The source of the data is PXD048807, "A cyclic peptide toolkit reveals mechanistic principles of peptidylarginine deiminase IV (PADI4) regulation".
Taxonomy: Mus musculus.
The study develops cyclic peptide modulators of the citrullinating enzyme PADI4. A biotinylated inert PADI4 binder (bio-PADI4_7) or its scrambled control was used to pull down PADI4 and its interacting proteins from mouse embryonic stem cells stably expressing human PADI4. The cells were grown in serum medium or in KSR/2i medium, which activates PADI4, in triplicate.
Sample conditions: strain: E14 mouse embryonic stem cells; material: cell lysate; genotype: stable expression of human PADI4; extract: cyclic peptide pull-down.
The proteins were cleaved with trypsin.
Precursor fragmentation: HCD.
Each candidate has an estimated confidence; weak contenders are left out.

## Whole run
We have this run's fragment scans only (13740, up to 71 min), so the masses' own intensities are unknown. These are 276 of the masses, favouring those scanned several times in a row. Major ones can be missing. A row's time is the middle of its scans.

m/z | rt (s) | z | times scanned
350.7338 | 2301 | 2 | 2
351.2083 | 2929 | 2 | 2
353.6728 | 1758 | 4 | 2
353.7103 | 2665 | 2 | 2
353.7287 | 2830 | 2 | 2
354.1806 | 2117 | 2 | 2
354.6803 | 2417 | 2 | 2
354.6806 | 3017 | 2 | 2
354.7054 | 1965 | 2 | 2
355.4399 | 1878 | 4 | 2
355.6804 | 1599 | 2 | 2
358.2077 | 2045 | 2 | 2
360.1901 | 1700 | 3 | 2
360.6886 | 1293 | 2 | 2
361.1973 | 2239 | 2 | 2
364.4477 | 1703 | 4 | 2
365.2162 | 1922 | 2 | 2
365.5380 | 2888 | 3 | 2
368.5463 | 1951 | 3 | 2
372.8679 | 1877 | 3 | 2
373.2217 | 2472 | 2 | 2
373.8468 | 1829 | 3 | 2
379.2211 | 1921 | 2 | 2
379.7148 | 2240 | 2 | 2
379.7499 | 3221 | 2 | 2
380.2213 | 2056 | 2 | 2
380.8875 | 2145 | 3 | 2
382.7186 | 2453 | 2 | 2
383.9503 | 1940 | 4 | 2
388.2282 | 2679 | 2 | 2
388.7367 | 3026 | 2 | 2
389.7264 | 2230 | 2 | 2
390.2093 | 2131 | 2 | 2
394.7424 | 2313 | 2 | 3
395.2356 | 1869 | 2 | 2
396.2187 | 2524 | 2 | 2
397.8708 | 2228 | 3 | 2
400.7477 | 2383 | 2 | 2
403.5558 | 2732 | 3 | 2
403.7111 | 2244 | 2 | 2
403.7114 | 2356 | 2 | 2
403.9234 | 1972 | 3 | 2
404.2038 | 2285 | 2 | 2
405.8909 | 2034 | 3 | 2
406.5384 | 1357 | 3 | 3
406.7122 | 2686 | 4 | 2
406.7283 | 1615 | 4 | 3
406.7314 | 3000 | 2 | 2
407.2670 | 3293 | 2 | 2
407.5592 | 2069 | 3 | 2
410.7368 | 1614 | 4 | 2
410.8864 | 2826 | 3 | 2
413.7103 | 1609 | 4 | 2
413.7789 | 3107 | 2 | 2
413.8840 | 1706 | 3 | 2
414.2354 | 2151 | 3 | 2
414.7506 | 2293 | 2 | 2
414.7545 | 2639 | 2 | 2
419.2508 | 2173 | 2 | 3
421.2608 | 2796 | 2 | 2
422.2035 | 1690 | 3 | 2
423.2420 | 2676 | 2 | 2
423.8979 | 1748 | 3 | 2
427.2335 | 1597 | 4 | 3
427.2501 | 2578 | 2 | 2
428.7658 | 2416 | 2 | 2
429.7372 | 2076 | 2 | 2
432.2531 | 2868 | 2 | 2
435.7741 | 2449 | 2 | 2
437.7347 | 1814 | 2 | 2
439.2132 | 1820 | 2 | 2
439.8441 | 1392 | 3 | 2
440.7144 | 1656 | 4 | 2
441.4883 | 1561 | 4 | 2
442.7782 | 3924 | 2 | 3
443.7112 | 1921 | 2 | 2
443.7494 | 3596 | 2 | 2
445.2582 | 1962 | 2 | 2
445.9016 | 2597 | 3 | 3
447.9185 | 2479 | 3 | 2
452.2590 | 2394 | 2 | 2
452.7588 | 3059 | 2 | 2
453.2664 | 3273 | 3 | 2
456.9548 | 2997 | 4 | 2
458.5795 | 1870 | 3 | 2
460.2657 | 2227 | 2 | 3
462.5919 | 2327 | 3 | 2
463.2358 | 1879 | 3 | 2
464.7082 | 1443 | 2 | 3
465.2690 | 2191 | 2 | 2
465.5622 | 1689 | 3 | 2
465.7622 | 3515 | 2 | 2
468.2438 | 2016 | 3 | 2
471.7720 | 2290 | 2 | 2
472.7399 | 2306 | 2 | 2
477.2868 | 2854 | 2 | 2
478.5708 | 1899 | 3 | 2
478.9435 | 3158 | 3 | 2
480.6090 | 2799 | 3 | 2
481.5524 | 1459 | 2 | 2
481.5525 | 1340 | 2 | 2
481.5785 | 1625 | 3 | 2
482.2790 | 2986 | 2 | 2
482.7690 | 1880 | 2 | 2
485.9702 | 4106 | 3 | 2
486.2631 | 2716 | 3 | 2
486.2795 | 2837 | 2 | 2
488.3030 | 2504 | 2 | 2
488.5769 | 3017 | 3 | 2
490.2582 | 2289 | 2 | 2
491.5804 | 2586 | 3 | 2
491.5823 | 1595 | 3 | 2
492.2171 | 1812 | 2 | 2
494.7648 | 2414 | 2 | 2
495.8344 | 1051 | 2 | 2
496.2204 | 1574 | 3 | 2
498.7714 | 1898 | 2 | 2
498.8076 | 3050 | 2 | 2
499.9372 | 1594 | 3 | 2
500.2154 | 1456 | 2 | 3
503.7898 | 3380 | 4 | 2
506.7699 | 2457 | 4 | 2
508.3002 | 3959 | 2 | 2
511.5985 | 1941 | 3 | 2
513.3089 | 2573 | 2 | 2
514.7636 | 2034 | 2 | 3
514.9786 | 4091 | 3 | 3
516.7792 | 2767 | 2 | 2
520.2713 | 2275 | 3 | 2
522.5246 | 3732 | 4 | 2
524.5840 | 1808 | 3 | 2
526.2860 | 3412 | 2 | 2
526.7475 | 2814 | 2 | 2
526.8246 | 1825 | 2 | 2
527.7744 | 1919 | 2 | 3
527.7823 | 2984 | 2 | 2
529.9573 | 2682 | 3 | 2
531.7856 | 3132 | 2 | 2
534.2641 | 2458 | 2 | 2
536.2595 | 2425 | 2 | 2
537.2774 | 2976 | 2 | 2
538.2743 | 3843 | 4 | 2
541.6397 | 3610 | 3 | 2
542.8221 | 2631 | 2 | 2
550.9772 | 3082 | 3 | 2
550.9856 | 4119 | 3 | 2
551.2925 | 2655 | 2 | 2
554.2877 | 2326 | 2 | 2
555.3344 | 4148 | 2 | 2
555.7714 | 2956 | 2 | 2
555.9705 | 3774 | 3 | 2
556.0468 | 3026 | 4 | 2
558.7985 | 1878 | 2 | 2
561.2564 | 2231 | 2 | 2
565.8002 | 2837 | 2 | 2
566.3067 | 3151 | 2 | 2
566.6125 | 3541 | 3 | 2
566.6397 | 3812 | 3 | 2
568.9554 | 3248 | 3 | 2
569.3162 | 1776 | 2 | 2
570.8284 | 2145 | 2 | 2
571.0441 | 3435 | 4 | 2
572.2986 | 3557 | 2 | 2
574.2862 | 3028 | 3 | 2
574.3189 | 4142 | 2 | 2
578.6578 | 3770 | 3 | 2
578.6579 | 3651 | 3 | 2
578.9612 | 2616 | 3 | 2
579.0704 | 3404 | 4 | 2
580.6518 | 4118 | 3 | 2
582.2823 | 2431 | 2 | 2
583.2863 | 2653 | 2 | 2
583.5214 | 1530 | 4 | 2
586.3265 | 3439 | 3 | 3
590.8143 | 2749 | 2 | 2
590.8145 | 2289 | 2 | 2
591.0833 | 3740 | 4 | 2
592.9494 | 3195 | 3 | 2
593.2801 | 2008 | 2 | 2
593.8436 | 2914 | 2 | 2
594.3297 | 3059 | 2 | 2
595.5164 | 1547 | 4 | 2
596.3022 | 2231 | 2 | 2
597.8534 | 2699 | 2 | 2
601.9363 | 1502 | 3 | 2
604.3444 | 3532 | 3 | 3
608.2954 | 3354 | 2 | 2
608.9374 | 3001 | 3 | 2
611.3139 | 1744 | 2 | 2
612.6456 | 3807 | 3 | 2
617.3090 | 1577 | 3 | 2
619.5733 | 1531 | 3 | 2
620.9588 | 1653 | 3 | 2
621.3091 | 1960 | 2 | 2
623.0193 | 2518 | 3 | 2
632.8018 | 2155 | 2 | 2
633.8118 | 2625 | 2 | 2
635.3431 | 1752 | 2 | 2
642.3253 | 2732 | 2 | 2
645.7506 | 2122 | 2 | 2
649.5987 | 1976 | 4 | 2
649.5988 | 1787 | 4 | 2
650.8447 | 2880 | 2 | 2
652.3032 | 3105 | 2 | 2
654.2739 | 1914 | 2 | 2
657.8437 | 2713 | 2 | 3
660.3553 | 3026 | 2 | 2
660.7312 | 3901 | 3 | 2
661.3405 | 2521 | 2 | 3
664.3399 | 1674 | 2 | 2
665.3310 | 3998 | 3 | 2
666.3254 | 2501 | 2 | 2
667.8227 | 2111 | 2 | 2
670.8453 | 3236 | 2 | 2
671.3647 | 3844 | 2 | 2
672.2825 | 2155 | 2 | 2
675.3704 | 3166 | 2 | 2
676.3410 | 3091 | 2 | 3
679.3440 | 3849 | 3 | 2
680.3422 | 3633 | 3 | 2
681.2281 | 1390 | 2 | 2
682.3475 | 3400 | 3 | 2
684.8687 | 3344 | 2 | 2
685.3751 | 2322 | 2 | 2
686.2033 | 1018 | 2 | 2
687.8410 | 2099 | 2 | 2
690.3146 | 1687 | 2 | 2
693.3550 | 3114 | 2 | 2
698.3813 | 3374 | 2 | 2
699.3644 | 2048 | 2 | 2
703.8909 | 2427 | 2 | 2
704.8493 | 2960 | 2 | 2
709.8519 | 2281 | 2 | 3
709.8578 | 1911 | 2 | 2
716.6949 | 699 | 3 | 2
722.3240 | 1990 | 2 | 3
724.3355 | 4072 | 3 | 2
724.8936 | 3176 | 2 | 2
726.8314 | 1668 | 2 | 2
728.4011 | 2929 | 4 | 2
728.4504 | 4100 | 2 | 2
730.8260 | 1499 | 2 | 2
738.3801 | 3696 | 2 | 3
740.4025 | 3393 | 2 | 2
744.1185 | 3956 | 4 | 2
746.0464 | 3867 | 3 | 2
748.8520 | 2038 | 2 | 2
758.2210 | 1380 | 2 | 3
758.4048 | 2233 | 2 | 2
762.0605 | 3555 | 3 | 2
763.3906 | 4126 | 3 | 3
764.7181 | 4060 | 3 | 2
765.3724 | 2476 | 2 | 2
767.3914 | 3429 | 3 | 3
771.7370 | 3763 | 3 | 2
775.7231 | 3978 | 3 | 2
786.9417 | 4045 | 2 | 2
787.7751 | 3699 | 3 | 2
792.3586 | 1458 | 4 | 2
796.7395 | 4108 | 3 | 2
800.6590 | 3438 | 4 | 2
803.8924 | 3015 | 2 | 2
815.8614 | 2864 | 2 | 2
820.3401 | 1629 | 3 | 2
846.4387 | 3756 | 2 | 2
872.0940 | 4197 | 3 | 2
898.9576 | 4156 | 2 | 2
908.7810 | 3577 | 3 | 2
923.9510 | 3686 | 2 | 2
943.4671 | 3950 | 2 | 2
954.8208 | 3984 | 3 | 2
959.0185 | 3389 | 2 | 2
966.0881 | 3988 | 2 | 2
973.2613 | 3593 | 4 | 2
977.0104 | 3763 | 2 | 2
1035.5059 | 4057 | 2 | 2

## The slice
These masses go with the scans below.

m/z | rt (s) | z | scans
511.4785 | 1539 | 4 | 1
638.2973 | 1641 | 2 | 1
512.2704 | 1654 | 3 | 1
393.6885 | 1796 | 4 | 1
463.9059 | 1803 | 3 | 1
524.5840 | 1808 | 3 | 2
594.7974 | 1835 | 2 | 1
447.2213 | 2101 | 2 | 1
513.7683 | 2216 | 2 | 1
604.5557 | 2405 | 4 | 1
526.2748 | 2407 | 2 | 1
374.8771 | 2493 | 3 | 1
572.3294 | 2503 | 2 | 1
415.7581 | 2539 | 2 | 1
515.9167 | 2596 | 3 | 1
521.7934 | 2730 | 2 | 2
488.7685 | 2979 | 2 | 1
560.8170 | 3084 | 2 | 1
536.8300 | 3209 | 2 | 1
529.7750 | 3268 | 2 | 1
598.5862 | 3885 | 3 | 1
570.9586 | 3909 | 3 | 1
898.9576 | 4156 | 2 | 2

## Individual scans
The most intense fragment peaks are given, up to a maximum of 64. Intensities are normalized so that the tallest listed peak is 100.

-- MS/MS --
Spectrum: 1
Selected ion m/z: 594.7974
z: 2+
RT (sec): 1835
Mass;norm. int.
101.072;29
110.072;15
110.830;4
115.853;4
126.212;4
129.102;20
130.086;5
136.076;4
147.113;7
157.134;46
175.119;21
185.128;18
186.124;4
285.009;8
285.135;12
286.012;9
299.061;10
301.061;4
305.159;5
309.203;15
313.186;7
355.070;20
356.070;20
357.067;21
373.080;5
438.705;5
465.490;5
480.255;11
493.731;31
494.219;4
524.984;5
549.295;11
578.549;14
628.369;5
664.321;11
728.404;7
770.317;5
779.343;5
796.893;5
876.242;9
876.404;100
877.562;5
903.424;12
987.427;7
Fragment matches: 175.119 [y1], 549.295 [y5], 664.321 [y6], 779.343 [y7], 876.404 [y8], 438.705 [y8 2+], 185.128 [b2], 313.186 [b3], 987.427 [y9-NH3], 493.731 [y9-H2O 2+], 494.219 [y9-NH3 2+], 157.134 [a2], 101.072 [immonium Q]
Assignment: ALQPDDSTVSR
Certainty: high

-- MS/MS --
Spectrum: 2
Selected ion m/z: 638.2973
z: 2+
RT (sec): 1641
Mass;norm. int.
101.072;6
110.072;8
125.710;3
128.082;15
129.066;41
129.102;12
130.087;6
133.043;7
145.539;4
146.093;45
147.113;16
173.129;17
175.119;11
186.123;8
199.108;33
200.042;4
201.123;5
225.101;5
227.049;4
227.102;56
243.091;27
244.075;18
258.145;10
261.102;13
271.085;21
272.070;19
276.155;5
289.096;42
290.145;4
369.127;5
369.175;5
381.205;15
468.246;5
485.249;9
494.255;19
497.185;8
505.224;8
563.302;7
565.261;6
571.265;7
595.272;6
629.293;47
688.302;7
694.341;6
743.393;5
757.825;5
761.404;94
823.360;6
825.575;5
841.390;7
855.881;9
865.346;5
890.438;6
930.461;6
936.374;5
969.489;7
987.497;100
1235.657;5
Fragment matches: 147.113 [y1], 276.155 [y2], 563.302 [y5], 761.404 [y7], 381.205 [y7 2+], 890.438 [y8], 987.497 [y9], 494.255 [y9 2+], 289.096 [b2], 129.102 [y1-H2O], 130.087 [y1-NH3], 258.145 [y2-H2O], 743.393 [y7-H2O], 969.489 [y9-H2O], 485.249 [y9-H2O 2+], 565.261 [y10-H2O 2+], 271.085 [b2-H2O], 272.070 [b2-NH3], 497.185 [b4-H2O], 101.072 [a1], 261.102 [a2], 629.293 [precursor-H2O 2+], 173.129 [internal TV-CO], 199.108 [internal PT], 201.123 [internal TV], 227.102 [internal PE], 133.043 [immonium C(cam)]
Assignment: QC(cam)PEPTSTVEK
Certainty: high

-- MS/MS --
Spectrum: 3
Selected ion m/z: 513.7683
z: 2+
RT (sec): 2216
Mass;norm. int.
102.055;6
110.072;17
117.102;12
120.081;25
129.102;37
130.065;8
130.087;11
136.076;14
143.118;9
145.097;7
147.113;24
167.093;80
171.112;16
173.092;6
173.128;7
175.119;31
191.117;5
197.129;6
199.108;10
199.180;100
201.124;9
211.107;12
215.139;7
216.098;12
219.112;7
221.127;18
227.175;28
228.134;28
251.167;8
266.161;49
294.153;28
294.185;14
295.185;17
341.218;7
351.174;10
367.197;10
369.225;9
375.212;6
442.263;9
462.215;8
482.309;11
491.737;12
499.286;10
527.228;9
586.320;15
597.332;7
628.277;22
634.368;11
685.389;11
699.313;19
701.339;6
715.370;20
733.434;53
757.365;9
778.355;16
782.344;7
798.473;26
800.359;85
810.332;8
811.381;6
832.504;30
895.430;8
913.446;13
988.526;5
Fragment matches: 147.113 [y1], 367.197 [y3], 527.228 [y4], 628.277 [y5], 699.313 [y6], 800.359 [y7], 913.446 [y8], 227.175 [b2], 129.102 [y1-H2O], 130.087 [y1-NH3], 782.344 [y7-H2O], 895.430 [y8-H2O], 199.180 [a2], 136.076 [immonium Y]
Assignment: LLTATC(cam)GYK
Certainty: high

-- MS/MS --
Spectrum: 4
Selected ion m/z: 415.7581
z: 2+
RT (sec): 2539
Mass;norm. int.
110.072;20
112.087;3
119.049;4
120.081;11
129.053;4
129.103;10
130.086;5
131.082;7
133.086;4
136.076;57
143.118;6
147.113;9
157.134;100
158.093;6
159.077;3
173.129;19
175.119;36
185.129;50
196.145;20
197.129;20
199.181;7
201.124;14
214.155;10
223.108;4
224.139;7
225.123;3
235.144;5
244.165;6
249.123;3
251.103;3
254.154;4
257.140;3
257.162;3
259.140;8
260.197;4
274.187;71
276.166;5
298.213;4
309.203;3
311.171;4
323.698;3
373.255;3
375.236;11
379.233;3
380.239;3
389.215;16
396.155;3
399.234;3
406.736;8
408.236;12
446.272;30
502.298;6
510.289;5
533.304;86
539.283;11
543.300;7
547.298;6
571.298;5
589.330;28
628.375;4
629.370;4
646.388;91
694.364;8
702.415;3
Fragment matches: 175.119 [y1], 276.166 [y2], 375.236 [y3], 446.272 [y4], 533.304 [y5], 646.388 [y6], 323.698 [y6 2+], 380.239 [y7 2+], 185.129 [b2], 298.213 [b3], 158.093 [y1-NH3], 259.140 [y2-NH3], 628.375 [y6-H2O], 157.134 [a2], 131.082 [internal SA-CO], 159.077 [internal SA], 173.129 [internal LS-CO], 201.124 [internal LS], 112.087 [immonium R-NH3]
Assignment: ALLSAVTR
Certainty: high

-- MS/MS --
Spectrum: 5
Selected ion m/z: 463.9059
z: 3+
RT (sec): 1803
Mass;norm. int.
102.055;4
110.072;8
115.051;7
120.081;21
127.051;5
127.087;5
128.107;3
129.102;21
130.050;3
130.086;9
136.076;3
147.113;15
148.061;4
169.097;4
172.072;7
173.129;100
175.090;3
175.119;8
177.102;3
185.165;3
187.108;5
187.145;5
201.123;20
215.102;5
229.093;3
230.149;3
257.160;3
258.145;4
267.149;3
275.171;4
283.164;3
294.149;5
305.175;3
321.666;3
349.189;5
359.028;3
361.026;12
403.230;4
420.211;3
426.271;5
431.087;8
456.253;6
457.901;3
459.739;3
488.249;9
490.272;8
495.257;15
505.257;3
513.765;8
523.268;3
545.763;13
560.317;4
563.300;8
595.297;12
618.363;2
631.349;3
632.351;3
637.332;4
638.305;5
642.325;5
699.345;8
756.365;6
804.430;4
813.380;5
Fragment matches: 147.113 [y1], 294.149 [y2], 490.272 [y4], 618.363 [y5], 804.430 [y7], 459.739 [y8 2+], 488.249 [y9 2+], 545.763 [y10 2+], 595.297 [y11 2+], 201.123 [b2], 129.102 [y1-H2O], 130.086 [y1-NH3], 230.149 [y2-CH4SO], 426.271 [y4-CH4SO], 456.253 [y9-CH4SO 2+], 513.765 [y10-CH4SO 2+], 563.300 [y11-CH4SO 2+], 173.129 [a2], 457.901 [precursor-H2O 3+], 172.072 [internal GN], 187.108 [internal VD-CO], 215.102 [internal VD], 229.093 [internal GNG], 258.145 [internal EK], 102.055 [immonium E]
Assignment: SLVDGNGEKPVM(ox)K
Certainty: high

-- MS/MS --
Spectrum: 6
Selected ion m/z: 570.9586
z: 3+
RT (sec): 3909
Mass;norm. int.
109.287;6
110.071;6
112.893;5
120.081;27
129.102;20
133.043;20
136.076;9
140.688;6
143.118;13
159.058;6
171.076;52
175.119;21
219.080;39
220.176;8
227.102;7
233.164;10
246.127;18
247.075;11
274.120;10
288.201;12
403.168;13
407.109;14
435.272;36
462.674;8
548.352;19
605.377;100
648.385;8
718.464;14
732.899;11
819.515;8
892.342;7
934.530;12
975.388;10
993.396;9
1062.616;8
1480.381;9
Fragment matches: 175.119 [y1], 288.201 [y2], 435.272 [y3], 548.352 [y4], 605.377 [y5], 718.464 [y6], 819.515 [y7], 934.530 [y8], 1062.616 [y9], 732.899 [y12 2+], 247.075 [b2], 407.109 [b3], 892.342 [b7], 993.396 [b8], 975.388 [b8-H2O], 219.080 [a2], 246.127 [internal C(cam)L-CO], 274.120 [internal C(cam)L], 403.168 [internal C(cam)LE], 120.081 [immonium F], 133.043 [immonium C(cam)]
Assignment: DMC(cam)LEKDTLGLFLR
Certainty: high

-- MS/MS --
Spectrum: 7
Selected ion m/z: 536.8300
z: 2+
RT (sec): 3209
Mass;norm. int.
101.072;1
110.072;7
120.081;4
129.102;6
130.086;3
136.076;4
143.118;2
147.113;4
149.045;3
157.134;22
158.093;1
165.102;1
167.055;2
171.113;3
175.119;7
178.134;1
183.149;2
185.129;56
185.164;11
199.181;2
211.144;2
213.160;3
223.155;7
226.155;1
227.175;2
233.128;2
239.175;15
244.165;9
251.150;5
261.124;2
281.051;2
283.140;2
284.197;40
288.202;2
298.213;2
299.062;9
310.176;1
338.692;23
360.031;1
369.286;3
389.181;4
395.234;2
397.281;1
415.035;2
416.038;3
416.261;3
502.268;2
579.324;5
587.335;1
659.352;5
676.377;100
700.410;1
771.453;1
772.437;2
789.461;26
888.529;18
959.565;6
Fragment matches: 175.119 [y1], 288.202 [y2], 416.261 [y3], 579.324 [y4], 676.377 [y5], 338.692 [y5 2+], 789.461 [y6], 395.234 [y6 2+], 888.529 [y7], 959.565 [y8], 185.129 [b2], 284.197 [b3], 397.281 [b4], 158.093 [y1-NH3], 659.352 [y5-NH3], 772.437 [y6-NH3], 157.134 [a2], 369.286 [a4], 143.118 [internal AV-CO], 171.113 [internal AV], 183.149 [internal LP-CO], 185.164 [internal VL-CO], 211.144 [internal LP], 213.160 [internal VL], 233.128 [internal PY-CO], 261.124 [internal PY], 389.181 [internal PYQ], 502.268 [internal LPYQ], 101.072 [immonium Q], 136.076 [immonium Y]
Assignment: LAVLPYQLR
Certainty: high

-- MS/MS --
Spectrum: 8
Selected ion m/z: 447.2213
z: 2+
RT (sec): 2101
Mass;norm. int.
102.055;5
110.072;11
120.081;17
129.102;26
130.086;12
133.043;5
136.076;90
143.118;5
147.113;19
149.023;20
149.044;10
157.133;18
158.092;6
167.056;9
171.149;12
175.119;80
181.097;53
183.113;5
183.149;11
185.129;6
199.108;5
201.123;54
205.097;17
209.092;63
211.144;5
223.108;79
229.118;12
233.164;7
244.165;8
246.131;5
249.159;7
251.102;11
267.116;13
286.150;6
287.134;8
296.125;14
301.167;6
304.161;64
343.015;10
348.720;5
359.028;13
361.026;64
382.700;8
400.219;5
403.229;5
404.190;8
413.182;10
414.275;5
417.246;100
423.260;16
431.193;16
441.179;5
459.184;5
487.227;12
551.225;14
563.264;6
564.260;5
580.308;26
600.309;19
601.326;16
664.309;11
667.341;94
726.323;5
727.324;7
Fragment matches: 175.119 [y1], 304.161 [y2], 417.246 [y3], 580.308 [y4], 667.341 [y5], 382.700 [y6 2+], 158.092 [y1-NH3], 286.150 [y2-H2O], 287.134 [y2-NH3], 400.219 [y3-NH3], 209.092 [b2-H2O], 296.125 [b3-H2O], 459.184 [b4-H2O], 102.055 [a1], 199.108 [a2], 223.108 [internal SY-CO], 251.102 [internal SY], 136.076 [immonium Y]
Assignment: EPSYLER
Certainty: high

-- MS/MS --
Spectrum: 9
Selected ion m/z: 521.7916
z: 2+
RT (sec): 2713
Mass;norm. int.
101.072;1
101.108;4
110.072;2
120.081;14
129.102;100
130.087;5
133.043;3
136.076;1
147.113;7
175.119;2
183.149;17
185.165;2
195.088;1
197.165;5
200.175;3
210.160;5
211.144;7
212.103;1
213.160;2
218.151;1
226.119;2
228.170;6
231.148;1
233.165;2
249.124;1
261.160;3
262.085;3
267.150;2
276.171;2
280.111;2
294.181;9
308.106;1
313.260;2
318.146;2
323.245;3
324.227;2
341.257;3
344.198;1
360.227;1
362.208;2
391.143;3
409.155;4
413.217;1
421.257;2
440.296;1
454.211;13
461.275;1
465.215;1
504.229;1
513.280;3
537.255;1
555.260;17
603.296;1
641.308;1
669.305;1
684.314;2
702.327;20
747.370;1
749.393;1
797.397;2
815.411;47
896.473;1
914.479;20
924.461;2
Fragment matches: 147.113 [y1], 294.181 [y2], 454.211 [y3], 555.260 [y4], 702.327 [y5], 815.411 [y6], 914.479 [y7], 228.170 [b2], 341.257 [b3], 896.473 [b7], 129.102 [y1-H2O], 130.087 [y1-NH3], 276.171 [y2-H2O], 684.314 [y5-H2O], 797.397 [y6-H2O], 210.160 [b2-H2O], 211.144 [b2-NH3], 323.245 [b3-H2O], 324.227 [b3-NH3], 101.108 [a1], 200.175 [a2], 313.260 [a3], 513.280 [precursor-NH3 2+], 185.165 [internal VL-CO], 213.160 [internal VL], 233.165 [internal LF-CO], 249.124 [internal FT], 261.160 [internal LF], 262.085 [internal TC(cam)], 280.111 [internal C(cam)F-CO], 308.106 [internal C(cam)F], 344.198 [internal LFT-H2O], 360.227 [internal VLF], 362.208 [internal LFT], 391.143 [internal FTC(cam)-H2O], 409.155 [internal FTC(cam)], 461.275 [internal VLFT], 120.081 [immonium F], 133.043 [immonium C(cam)]
Assignment: KVLFTC(cam)FK
Certainty: high

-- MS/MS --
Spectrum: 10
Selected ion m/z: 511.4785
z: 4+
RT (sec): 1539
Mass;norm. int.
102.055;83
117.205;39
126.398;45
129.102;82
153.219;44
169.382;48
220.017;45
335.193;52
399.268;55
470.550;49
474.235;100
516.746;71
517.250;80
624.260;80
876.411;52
Fragment matches: 335.193 [y3], 624.260 [y5], 876.411 [b9], 516.746 [b11 2+], 129.102 [y1-H2O], 102.055 [immonium E], 517.250 [b11 2+ M+1]
Assignment: LDSTHHGGAVGAGEEC(cam)ESTK with an M+1 precursor
Certainty: low

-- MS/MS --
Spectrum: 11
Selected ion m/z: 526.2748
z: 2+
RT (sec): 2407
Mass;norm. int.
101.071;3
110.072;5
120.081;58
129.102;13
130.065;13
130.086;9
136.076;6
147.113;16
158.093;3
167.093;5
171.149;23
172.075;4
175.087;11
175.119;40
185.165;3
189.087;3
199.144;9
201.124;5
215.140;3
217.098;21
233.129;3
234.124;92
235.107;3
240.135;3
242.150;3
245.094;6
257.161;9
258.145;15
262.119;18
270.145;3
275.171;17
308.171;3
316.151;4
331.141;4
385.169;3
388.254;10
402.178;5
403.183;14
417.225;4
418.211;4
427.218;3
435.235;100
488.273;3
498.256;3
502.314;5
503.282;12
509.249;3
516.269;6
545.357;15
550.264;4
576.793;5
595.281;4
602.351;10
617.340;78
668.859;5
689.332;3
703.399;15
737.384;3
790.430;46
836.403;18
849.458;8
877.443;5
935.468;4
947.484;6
Fragment matches: 147.113 [y1], 275.171 [y2], 388.254 [y3], 503.282 [y4], 602.351 [y5], 703.399 [y6], 790.430 [y7], 262.119 [b2], 129.102 [y1-H2O], 130.086 [y1-NH3], 257.161 [y2-H2O], 258.145 [y2-NH3], 245.094 [b2-NH3], 331.141 [b3-H2O], 234.124 [a2], 316.151 [internal TVD], 403.183 [internal STVD], 101.071 [immonium Q], 120.081 [immonium F]
Assignment: NFSTVDIQK
Certainty: high
Apparently also in the isolation window: VVFRDPYR (2+, m/z 526.29): 175.119 [y1], 199.144 [b2], 435.235 [y3], 502.314 [b4], 550.264 [y4], 617.340 [b5]

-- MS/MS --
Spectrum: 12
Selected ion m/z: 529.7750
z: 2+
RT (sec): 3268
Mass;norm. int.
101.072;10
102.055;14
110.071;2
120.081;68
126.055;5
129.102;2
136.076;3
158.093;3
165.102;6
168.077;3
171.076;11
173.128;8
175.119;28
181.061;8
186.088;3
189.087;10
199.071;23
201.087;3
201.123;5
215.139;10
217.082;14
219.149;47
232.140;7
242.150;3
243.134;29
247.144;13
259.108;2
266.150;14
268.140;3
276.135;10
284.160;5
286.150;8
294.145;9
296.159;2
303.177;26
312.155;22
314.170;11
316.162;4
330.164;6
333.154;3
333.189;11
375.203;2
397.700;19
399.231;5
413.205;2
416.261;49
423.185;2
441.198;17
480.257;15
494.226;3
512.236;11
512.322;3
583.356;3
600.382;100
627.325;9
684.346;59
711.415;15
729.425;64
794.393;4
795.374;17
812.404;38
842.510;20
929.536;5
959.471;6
Fragment matches: 175.119 [y1], 232.140 [y2], 333.189 [y3], 480.257 [y4], 627.325 [y5], 314.170 [y5 2+], 684.346 [y6], 812.404 [y7], 959.471 [y8], 247.144 [b2], 375.203 [b3], 158.093 [y1-NH3], 316.162 [y3-NH3], 794.393 [y7-H2O], 795.374 [y7-NH3], 397.700 [y7-H2O 2+], 219.149 [a2], 333.154 [internal FQG], 101.072 [immonium Q], 120.081 [immonium F]
Assignment: VFQGFFTGR
Certainty: high

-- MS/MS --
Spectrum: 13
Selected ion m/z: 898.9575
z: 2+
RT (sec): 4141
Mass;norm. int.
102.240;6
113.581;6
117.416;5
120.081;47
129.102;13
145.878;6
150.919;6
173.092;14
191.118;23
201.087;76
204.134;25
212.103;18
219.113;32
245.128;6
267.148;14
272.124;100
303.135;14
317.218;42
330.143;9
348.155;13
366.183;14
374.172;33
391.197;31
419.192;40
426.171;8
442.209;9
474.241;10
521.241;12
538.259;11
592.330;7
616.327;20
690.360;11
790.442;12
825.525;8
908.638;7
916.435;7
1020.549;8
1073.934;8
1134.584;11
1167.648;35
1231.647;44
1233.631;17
Fragment matches: 204.134 [y2], 317.218 [y3], 790.442 [y7], 1020.549 [y9], 1134.584 [y10], 1231.647 [y11], 616.327 [y11 2+], 201.087 [b2], 272.124 [b3], 419.192 [b4], 129.102 [y1-H2O], 1167.648 [y11-CH4SO], 173.092 [a2], 391.197 [a4], 191.118 [internal AF-CO], 212.103 [internal PN], 219.113 [internal AF], 245.128 [internal FP], 348.155 [internal Q(deam)AF], 366.183 [internal AFF], 442.209 [internal PNMV], 120.081 [immonium F]
Assignment: AQ(deam)AFFPNMVNM(ox)LVLGK
Certainty: fairly high

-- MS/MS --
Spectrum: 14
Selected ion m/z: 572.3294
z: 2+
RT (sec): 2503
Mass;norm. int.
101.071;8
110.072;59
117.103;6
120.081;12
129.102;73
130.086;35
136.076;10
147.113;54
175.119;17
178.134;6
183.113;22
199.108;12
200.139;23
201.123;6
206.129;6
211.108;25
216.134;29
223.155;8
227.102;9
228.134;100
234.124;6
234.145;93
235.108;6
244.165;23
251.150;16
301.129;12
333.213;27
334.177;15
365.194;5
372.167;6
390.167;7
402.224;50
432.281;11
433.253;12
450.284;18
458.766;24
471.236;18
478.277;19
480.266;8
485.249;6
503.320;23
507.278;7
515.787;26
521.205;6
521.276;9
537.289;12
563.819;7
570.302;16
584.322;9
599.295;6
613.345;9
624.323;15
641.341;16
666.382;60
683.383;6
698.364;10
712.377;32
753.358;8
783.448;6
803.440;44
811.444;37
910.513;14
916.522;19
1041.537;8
Fragment matches: 147.113 [y1], 234.145 [y2], 333.213 [y3], 432.281 [y4], 503.320 [y5], 666.382 [y6], 803.440 [y7], 402.224 [y7 2+], 916.522 [y8], 458.766 [y8 2+], 515.787 [y9 2+], 228.134 [b2], 478.277 [b4], 641.341 [b5], 712.377 [b6], 811.444 [b7], 910.513 [b8], 129.102 [y1-H2O], 130.086 [y1-NH3], 216.134 [y2-H2O], 507.278 [y9-NH3 2+], 211.108 [b2-NH3], 200.139 [a2], 450.284 [a4], 613.345 [a5], 783.448 [a7], 563.819 [precursor-NH3 2+], 223.155 [internal LH-CO], 235.108 [internal YA], 251.150 [internal LH], 301.129 [internal HY], 334.177 [internal YAV], 365.194 [internal NLH], 372.167 [internal HYA], 471.236 [internal HYAV], 485.249 [internal LHYA], 110.072 [immonium H], 136.076 [immonium Y]
Assignment: LNLHYAVVSK
Certainty: high

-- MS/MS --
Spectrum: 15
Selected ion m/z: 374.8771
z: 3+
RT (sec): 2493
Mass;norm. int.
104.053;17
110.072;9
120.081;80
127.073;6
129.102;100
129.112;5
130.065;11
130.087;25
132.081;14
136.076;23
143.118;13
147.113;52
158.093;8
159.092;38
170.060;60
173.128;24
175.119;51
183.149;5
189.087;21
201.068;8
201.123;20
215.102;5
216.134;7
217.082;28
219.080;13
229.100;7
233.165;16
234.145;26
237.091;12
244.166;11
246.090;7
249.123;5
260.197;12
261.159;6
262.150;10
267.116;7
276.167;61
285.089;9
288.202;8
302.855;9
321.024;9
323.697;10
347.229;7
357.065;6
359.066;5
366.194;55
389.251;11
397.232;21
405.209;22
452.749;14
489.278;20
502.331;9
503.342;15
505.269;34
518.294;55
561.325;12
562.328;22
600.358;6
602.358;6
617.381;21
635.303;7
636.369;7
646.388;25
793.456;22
Fragment matches: 175.119 [y1], 276.167 [y2], 405.209 [y3], 518.294 [y4], 646.388 [y5], 323.697 [y5 2+], 793.456 [y6], 397.232 [y6 2+], 505.269 [y8 2+], 201.123 [b2], 158.093 [y1-NH3], 452.749 [y7-H2O 2+], 173.128 [a2], 389.251 [internal FKL], 120.081 [immonium F], 129.112 [immonium R]
Assignment: LSEFKLETR
Certainty: high

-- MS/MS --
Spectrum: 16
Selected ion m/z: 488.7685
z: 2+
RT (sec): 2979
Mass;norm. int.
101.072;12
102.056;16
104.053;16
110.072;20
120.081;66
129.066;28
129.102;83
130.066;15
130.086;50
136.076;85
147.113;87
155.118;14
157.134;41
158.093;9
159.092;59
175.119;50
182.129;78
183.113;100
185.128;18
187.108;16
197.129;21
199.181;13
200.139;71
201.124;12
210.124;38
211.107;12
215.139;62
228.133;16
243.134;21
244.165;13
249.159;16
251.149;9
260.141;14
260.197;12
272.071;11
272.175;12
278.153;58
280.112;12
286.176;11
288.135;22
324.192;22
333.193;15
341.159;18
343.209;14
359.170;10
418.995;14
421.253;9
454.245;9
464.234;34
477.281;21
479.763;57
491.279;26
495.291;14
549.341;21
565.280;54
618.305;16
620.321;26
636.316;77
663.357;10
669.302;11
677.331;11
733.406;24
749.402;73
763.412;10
Fragment matches: 147.113 [y1], 278.153 [y2], 464.234 [y3], 565.280 [y4], 636.316 [y5], 749.402 [y6], 228.133 [b2], 129.102 [y1-H2O], 130.086 [y1-NH3], 260.141 [y2-H2O], 618.305 [y5-H2O], 210.124 [b2-H2O], 211.107 [b2-NH3], 324.192 [b3-NH3], 495.291 [b5-H2O], 101.072 [a1], 200.139 [a2], 479.763 [precursor-H2O 2+], 286.176 [internal LAT], 341.159 [internal ATW-H2O], 359.170 [internal ATW], 104.053 [immonium M], 159.092 [immonium W]
Assignment: QVLATWMK
Certainty: high

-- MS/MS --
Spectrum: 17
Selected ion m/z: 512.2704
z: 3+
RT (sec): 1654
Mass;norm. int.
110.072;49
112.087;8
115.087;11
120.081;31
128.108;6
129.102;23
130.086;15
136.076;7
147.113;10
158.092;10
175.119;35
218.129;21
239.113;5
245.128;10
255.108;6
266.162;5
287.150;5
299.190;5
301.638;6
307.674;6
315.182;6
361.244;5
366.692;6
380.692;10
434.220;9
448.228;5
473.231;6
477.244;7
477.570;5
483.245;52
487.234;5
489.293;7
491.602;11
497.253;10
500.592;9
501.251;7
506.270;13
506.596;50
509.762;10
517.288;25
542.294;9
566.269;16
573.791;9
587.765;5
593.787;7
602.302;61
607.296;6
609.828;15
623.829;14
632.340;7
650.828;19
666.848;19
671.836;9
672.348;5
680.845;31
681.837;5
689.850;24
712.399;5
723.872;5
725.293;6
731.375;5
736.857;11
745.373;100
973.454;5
Fragment matches: no assignments
Assignment: no confident match

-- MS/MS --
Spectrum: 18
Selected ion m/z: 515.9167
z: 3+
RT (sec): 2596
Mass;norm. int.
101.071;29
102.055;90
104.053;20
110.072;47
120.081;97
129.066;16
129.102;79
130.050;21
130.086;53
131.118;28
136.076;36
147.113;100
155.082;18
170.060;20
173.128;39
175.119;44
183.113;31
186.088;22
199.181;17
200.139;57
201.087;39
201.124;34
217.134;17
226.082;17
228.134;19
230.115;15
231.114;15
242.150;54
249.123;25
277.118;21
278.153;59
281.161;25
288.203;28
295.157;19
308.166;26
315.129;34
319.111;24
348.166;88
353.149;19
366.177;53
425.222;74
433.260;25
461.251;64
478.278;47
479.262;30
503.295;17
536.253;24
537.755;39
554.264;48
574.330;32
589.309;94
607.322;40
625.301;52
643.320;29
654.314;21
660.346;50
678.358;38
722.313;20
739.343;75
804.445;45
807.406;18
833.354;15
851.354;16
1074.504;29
Fragment matches: 147.113 [y1], 278.153 [y2], 425.222 [y3], 554.264 [y4], 625.301 [y5], 739.343 [y6], 366.177 [b3], 479.262 [b4], 607.322 [b5], 678.358 [b6], 807.406 [b7], 129.102 [y1-H2O], 130.086 [y1-NH3], 536.253 [y4-H2O], 722.313 [y6-NH3], 851.354 [y7-NH3], 348.166 [b3-H2O], 461.251 [b4-H2O], 589.309 [b5-H2O], 295.157 [b5-H2O 2+], 660.346 [b6-H2O], 102.055 [a1], 201.124 [a2], 186.088 [internal NA], 201.087 [internal AE], 242.150 [internal IQ], 249.123 [internal EF-CO], 277.118 [internal EF], 315.129 [internal AEN], 478.278 [internal VHIQ], 101.071 [immonium Q], 104.053 [immonium M], 110.072 [immonium H], 120.081 [immonium F]
Assignment: EVHIQAENAEFMK
Certainty: high

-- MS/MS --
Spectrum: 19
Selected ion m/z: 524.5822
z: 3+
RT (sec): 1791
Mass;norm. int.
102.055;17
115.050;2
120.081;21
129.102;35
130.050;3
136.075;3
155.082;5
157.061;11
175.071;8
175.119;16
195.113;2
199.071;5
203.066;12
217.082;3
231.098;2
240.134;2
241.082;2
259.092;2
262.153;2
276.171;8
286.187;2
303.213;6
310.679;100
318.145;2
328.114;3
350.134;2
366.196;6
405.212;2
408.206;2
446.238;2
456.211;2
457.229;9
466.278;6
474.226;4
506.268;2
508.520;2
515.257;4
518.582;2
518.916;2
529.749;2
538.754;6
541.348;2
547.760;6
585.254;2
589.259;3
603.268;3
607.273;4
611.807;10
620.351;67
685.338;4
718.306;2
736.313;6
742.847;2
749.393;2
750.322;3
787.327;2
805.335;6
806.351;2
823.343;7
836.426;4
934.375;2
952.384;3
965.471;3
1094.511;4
Fragment matches: 175.119 [y1], 303.213 [y2], 466.278 [y3], 262.153 [y4 2+], 620.351 [y5], 310.679 [y5 2+], 749.393 [y6], 836.426 [y7], 965.471 [y8], 1094.511 [y9], 547.760 [y9 2+], 611.807 [y10 2+], 408.206 [y10 3+], 685.338 [y11 2+], 457.229 [y11 3+], 742.847 [y12 2+], 203.066 [b2], 350.134 [b3], 607.273 [b5], 736.313 [b6], 823.343 [b7], 952.384 [b8], 286.187 [y2-NH3], 506.268 [y4-NH3], 366.196 [y6-H2O 2+], 538.754 [y9-H2O 2+], 589.259 [b5-H2O], 718.306 [b6-H2O], 805.335 [b7-H2O], 934.375 [b8-H2O], 175.071 [a2], 518.582 [precursor-H2O 3+], 155.082 [internal PG], 199.071 [internal ES-H2O], 217.082 [internal ES], 231.098 [internal EE-CO], 241.082 [internal EE-H2O], 259.092 [internal EE], 276.171 [internal FK], 318.145 [internal PGY], 405.212 [internal FKE], 446.238 [internal PGYK], 102.055 [immonium E], 120.081 [immonium F], 136.075 [immonium Y], 518.916 [precursor-H2O 3+ M+1]
Assignment: SDFKEESEPGYKR
Certainty: high

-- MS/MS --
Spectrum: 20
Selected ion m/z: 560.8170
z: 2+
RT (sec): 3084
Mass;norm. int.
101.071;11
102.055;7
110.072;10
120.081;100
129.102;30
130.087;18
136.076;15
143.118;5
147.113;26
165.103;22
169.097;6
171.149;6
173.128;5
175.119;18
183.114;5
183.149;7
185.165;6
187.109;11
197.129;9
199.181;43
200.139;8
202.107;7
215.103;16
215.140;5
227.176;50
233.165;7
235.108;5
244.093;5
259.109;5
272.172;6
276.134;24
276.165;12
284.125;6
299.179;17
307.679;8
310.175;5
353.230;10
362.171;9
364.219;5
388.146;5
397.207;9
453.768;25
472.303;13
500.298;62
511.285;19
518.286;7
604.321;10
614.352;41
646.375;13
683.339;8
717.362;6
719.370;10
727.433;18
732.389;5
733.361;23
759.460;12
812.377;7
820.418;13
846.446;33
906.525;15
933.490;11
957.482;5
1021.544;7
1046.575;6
Fragment matches: 147.113 [y1], 518.286 [y4], 646.375 [y5], 759.460 [y6], 906.525 [y7], 453.768 [y7 2+], 1021.544 [y8], 511.285 [y8 2+], 215.103 [b2], 362.171 [b3], 732.389 [b6], 129.102 [y1-H2O], 130.087 [y1-NH3], 957.482 [b8-NH3], 187.109 [a2], 102.055 [immonium E], 120.081 [immonium F]
Assignment: VDFLKEIEK
Certainty: high

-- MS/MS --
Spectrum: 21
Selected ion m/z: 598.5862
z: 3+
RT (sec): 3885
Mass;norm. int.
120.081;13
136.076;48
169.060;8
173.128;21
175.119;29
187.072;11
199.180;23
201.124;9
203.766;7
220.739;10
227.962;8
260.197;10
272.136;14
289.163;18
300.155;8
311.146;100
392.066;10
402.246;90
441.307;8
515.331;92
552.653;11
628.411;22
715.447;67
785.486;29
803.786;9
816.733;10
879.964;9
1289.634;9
Fragment matches: no assignments
Assignment: none found

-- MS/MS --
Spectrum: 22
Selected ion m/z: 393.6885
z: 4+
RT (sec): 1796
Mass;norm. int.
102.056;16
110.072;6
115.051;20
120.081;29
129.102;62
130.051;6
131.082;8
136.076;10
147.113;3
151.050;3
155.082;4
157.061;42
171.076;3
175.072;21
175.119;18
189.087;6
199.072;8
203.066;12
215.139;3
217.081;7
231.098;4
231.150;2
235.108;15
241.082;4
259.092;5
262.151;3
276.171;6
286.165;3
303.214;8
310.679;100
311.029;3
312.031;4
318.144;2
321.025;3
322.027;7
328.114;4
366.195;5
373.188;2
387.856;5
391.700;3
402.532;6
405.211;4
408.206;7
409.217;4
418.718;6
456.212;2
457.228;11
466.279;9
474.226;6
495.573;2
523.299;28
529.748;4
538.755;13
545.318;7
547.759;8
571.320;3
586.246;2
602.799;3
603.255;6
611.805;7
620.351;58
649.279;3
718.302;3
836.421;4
The same neutral mass as scan 19, at another charge and at about the same time. Shared peaks include scan 19's y4 2+, y5, y5 2+, y7, y9 2+, y10 2+, y10 3+ and y11 3+.
Fragment matches: 175.119 [y1], 303.214 [y2], 466.279 [y3], 523.299 [y4], 262.151 [y4 2+], 620.351 [y5], 310.679 [y5 2+], 836.421 [y7], 418.718 [y7 2+], 547.759 [y9 2+], 611.805 [y10 2+], 408.206 [y10 3+], 457.228 [y11 3+], 495.573 [y12 3+], 203.066 [b2], 366.195 [y6-H2O 2+], 538.755 [y9-H2O 2+], 602.799 [y10-H2O 2+], 718.302 [b6-H2O], 175.072 [a2], 155.082 [internal PG], 189.087 [internal ES-CO], 199.072 [internal ES-H2O], 217.081 [internal ES], 231.098 [internal EE-CO], 241.082 [internal EE-H2O], 259.092 [internal EE], 276.171 [internal FK], 318.144 [internal PGY], 405.211 [internal FKE], 102.056 [immonium E], 120.081 [immonium F], 136.076 [immonium Y]
Assignment: SDFKEESEPGYKR
Certainty: high

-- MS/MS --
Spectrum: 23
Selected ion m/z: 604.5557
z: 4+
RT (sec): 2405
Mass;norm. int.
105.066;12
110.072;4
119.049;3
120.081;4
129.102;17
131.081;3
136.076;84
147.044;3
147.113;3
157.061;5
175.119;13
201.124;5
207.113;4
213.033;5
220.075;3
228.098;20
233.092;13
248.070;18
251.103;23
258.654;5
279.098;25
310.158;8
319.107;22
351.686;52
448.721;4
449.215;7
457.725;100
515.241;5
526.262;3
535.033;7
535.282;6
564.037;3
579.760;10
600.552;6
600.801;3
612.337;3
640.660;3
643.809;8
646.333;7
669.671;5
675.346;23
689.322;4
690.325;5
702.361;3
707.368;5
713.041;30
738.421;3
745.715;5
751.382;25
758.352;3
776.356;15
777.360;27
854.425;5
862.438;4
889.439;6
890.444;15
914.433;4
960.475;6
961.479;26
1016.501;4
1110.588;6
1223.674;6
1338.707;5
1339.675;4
Fragment matches: 175.119 [y1], 258.654 [y4 2+], 702.361 [y6], 351.686 [y6 2+], 457.725 [y8 2+], 515.241 [y9 2+], 579.760 [y10 2+], 643.809 [y11 2+], 862.438 [y15 2+], 646.333 [y17 3+], 675.346 [y18 3+], 713.041 [y19 3+], 535.033 [y19 4+], 279.098 [b2], 751.382 [b13 2+], 448.721 [y8-H2O 2+], 449.215 [y8-NH3 2+], 251.103 [a2], 201.124 [internal LS], 136.076 [immonium Y], 535.282 [y19 4+ M+1]
Assignment: YDLSGRPLNIKEDPDGENARR
Certainty: high

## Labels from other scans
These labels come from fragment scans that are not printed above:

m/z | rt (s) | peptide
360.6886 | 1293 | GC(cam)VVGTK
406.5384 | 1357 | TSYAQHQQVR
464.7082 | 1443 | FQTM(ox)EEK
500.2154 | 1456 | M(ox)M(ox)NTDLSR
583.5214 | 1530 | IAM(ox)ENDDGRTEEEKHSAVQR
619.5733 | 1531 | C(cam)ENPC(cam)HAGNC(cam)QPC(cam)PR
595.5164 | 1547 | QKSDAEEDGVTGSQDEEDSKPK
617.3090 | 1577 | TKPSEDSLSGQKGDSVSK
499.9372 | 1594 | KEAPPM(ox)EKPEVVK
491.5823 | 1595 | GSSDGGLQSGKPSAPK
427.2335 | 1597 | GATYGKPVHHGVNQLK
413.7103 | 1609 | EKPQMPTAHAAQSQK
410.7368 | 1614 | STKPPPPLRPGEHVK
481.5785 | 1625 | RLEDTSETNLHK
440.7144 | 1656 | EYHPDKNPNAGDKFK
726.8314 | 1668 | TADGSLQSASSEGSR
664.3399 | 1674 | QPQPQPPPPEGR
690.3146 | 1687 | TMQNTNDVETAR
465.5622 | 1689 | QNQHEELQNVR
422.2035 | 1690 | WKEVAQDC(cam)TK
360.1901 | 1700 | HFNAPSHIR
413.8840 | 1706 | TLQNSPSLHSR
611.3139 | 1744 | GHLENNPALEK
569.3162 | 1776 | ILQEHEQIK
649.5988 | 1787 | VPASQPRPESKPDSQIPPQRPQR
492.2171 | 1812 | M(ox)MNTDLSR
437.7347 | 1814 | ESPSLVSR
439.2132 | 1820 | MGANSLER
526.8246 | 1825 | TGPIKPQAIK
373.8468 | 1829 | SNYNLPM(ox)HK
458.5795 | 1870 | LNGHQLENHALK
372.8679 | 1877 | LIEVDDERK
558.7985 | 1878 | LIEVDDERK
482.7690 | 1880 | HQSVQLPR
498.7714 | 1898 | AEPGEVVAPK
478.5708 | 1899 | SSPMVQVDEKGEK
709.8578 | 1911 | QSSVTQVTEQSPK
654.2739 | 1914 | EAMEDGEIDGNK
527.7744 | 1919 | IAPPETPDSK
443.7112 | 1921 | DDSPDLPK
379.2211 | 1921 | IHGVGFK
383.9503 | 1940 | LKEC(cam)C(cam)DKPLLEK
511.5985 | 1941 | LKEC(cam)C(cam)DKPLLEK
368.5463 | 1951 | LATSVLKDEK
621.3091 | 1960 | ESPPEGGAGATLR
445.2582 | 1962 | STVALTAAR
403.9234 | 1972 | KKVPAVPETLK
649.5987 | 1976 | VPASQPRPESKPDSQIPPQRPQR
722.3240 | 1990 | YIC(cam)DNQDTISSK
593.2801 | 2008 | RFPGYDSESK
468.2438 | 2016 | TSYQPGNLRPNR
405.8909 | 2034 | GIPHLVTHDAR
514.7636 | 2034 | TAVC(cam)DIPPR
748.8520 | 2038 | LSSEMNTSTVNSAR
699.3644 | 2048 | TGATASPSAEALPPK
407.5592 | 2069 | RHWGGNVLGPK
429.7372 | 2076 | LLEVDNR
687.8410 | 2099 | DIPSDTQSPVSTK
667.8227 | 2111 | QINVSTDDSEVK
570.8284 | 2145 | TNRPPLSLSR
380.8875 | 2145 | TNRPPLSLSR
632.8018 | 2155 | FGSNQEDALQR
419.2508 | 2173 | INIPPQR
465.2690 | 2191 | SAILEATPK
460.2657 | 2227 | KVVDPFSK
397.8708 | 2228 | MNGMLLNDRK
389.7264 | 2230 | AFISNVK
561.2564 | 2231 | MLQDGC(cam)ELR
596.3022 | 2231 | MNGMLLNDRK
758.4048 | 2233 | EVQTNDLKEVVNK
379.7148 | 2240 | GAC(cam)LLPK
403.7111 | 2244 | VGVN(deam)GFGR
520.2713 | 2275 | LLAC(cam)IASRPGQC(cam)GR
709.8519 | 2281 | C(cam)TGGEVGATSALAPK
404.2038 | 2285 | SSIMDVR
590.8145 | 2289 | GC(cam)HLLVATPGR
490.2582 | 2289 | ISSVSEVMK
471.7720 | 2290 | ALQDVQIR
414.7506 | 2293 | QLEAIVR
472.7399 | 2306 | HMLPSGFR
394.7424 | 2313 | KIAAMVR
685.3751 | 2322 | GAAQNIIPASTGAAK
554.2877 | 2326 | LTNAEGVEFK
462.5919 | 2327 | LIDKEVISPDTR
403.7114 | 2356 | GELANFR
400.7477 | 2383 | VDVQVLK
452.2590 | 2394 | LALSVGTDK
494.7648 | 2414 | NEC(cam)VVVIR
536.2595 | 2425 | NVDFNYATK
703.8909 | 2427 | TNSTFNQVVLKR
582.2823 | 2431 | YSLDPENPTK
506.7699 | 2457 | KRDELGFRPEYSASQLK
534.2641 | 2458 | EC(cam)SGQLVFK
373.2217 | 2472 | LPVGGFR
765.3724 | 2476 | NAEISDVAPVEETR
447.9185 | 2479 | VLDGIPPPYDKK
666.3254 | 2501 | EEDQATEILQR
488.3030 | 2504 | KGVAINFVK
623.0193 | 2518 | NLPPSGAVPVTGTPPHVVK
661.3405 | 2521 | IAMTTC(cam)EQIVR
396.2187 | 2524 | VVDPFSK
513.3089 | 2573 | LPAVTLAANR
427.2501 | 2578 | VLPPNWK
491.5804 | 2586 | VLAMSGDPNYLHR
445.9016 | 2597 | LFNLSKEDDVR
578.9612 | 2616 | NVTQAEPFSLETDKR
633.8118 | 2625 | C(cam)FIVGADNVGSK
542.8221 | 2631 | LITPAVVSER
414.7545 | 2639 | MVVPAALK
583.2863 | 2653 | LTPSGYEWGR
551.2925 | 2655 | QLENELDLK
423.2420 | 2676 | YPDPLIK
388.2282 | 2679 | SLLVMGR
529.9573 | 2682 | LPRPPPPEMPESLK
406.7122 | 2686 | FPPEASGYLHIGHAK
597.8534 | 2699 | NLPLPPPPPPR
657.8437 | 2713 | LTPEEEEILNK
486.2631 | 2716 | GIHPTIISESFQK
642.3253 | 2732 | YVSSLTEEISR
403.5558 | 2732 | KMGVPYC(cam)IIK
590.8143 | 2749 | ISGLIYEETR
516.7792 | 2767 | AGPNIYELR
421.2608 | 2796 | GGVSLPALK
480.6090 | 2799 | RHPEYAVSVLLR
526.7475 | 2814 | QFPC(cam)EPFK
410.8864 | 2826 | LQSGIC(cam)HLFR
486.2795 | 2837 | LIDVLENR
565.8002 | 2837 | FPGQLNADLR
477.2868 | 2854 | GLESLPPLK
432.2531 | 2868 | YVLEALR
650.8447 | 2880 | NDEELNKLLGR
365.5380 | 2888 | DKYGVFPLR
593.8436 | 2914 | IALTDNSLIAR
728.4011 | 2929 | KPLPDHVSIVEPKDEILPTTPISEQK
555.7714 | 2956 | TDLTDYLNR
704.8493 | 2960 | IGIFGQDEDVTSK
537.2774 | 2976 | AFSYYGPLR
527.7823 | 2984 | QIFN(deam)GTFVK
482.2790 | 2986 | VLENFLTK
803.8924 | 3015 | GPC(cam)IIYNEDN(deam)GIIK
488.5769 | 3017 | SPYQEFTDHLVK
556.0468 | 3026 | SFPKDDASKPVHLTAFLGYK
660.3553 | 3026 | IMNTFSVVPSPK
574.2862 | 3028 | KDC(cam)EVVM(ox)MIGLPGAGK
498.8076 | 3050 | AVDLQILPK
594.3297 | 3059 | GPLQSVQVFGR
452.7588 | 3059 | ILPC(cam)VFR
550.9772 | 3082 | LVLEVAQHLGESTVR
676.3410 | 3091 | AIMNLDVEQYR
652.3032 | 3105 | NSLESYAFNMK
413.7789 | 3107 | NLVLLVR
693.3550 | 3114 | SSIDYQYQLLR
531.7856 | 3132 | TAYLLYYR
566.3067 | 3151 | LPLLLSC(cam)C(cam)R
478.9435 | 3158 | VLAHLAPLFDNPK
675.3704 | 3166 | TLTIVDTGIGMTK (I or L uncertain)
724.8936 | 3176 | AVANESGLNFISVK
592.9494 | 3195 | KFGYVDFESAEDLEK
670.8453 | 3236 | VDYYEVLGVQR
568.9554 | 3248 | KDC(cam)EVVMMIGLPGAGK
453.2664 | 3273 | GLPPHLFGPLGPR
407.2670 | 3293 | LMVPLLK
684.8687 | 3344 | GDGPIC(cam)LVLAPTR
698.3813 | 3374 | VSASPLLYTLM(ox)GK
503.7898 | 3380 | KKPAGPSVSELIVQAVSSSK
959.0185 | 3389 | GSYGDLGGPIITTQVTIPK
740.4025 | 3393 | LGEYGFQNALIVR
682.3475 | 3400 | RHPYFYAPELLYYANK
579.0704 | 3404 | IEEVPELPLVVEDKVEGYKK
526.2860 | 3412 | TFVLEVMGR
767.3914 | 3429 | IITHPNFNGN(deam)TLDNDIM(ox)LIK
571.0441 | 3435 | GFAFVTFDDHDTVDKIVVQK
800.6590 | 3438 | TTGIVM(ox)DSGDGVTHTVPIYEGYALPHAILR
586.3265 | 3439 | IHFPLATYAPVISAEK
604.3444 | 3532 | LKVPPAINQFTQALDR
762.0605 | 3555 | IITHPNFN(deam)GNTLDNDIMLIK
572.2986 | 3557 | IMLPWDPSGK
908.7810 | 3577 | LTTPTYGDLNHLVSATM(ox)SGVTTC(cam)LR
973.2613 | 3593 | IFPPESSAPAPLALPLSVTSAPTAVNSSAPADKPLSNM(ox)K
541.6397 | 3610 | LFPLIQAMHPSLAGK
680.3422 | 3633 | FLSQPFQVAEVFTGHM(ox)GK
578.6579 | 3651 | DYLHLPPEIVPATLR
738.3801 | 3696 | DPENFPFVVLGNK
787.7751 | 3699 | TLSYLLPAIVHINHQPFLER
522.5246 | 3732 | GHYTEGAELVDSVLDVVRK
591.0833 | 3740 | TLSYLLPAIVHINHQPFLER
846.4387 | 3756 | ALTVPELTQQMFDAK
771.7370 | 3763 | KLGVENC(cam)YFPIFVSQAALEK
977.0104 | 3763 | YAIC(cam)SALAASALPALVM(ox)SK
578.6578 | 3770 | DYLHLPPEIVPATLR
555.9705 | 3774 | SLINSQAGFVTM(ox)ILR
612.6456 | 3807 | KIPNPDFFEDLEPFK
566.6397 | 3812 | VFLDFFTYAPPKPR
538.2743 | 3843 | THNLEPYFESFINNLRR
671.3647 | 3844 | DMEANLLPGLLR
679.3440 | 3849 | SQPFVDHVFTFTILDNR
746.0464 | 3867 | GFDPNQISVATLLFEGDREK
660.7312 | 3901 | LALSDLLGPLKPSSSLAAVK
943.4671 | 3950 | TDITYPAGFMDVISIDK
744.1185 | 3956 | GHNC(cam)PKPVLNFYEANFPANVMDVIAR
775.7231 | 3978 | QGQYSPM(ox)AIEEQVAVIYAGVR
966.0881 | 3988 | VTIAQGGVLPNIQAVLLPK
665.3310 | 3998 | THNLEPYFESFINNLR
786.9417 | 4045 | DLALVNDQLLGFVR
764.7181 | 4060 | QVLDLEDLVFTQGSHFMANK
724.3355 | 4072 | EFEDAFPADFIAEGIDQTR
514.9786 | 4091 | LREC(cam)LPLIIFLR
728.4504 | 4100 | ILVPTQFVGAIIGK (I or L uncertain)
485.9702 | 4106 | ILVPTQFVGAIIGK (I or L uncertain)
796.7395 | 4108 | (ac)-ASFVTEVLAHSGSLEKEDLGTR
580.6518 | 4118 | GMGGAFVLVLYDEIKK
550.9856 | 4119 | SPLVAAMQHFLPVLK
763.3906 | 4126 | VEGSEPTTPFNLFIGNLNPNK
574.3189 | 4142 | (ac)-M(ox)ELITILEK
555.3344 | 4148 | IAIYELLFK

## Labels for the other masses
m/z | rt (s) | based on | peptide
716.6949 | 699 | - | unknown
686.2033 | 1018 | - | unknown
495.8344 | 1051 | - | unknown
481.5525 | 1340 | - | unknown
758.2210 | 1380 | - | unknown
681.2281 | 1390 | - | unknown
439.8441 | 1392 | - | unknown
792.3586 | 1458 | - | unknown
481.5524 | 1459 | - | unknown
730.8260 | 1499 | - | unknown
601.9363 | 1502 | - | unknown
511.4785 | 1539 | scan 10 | LDSTHHGGAVGAGEEC(cam)ESTK with an M+1 precursor (uncertain)
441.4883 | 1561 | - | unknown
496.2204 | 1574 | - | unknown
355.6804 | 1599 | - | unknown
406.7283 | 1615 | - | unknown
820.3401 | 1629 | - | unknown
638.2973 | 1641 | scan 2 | QC(cam)PEPTSTVEK
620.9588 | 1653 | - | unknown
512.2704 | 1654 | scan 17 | unknown
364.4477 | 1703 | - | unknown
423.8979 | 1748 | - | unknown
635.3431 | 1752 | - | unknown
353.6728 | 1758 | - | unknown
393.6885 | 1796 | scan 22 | SDFKEESEPGYKR
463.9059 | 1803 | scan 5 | SLVDGNGEKPVM(ox)K
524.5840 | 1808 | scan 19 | SDFKEESEPGYKR
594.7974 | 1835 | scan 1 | ALQPDDSTVSR
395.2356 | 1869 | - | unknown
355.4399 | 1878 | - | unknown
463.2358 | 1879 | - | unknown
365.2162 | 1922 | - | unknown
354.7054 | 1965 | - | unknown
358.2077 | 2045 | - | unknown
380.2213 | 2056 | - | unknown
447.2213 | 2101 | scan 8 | EPSYLER
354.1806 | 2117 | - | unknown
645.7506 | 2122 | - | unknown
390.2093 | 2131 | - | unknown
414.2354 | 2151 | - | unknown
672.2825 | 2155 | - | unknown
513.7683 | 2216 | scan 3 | LLTATC(cam)GYK
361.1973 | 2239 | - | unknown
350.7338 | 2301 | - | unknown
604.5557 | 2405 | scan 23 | YDLSGRPLNIKEDPDGENARR
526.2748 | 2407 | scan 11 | NFSTVDIQK
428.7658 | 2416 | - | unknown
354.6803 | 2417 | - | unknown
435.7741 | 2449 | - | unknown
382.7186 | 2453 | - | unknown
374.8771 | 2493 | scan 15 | LSEFKLETR
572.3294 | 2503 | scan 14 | LNLHYAVVSK
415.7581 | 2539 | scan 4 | ALLSAVTR
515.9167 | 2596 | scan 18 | EVHIQAENAEFMK
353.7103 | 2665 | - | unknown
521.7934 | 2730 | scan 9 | KVLFTC(cam)FK
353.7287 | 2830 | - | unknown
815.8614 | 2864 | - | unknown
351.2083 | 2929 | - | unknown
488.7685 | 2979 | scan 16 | QVLATWMK
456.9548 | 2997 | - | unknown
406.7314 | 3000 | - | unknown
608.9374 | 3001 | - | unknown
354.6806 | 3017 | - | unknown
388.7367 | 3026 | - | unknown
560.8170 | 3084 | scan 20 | VDFLKEIEK
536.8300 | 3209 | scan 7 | LAVLPYQLR
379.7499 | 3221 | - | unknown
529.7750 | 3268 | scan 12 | VFQGFFTGR
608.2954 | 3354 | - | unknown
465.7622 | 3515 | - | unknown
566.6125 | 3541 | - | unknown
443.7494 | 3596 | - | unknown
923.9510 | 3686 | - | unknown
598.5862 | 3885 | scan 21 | unknown
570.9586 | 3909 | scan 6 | DMC(cam)LEKDTLGLFLR
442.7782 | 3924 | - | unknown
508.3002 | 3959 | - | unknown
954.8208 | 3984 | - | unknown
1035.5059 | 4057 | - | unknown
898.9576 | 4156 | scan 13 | AQ(deam)AFFPNMVNM(ox)LVLGK
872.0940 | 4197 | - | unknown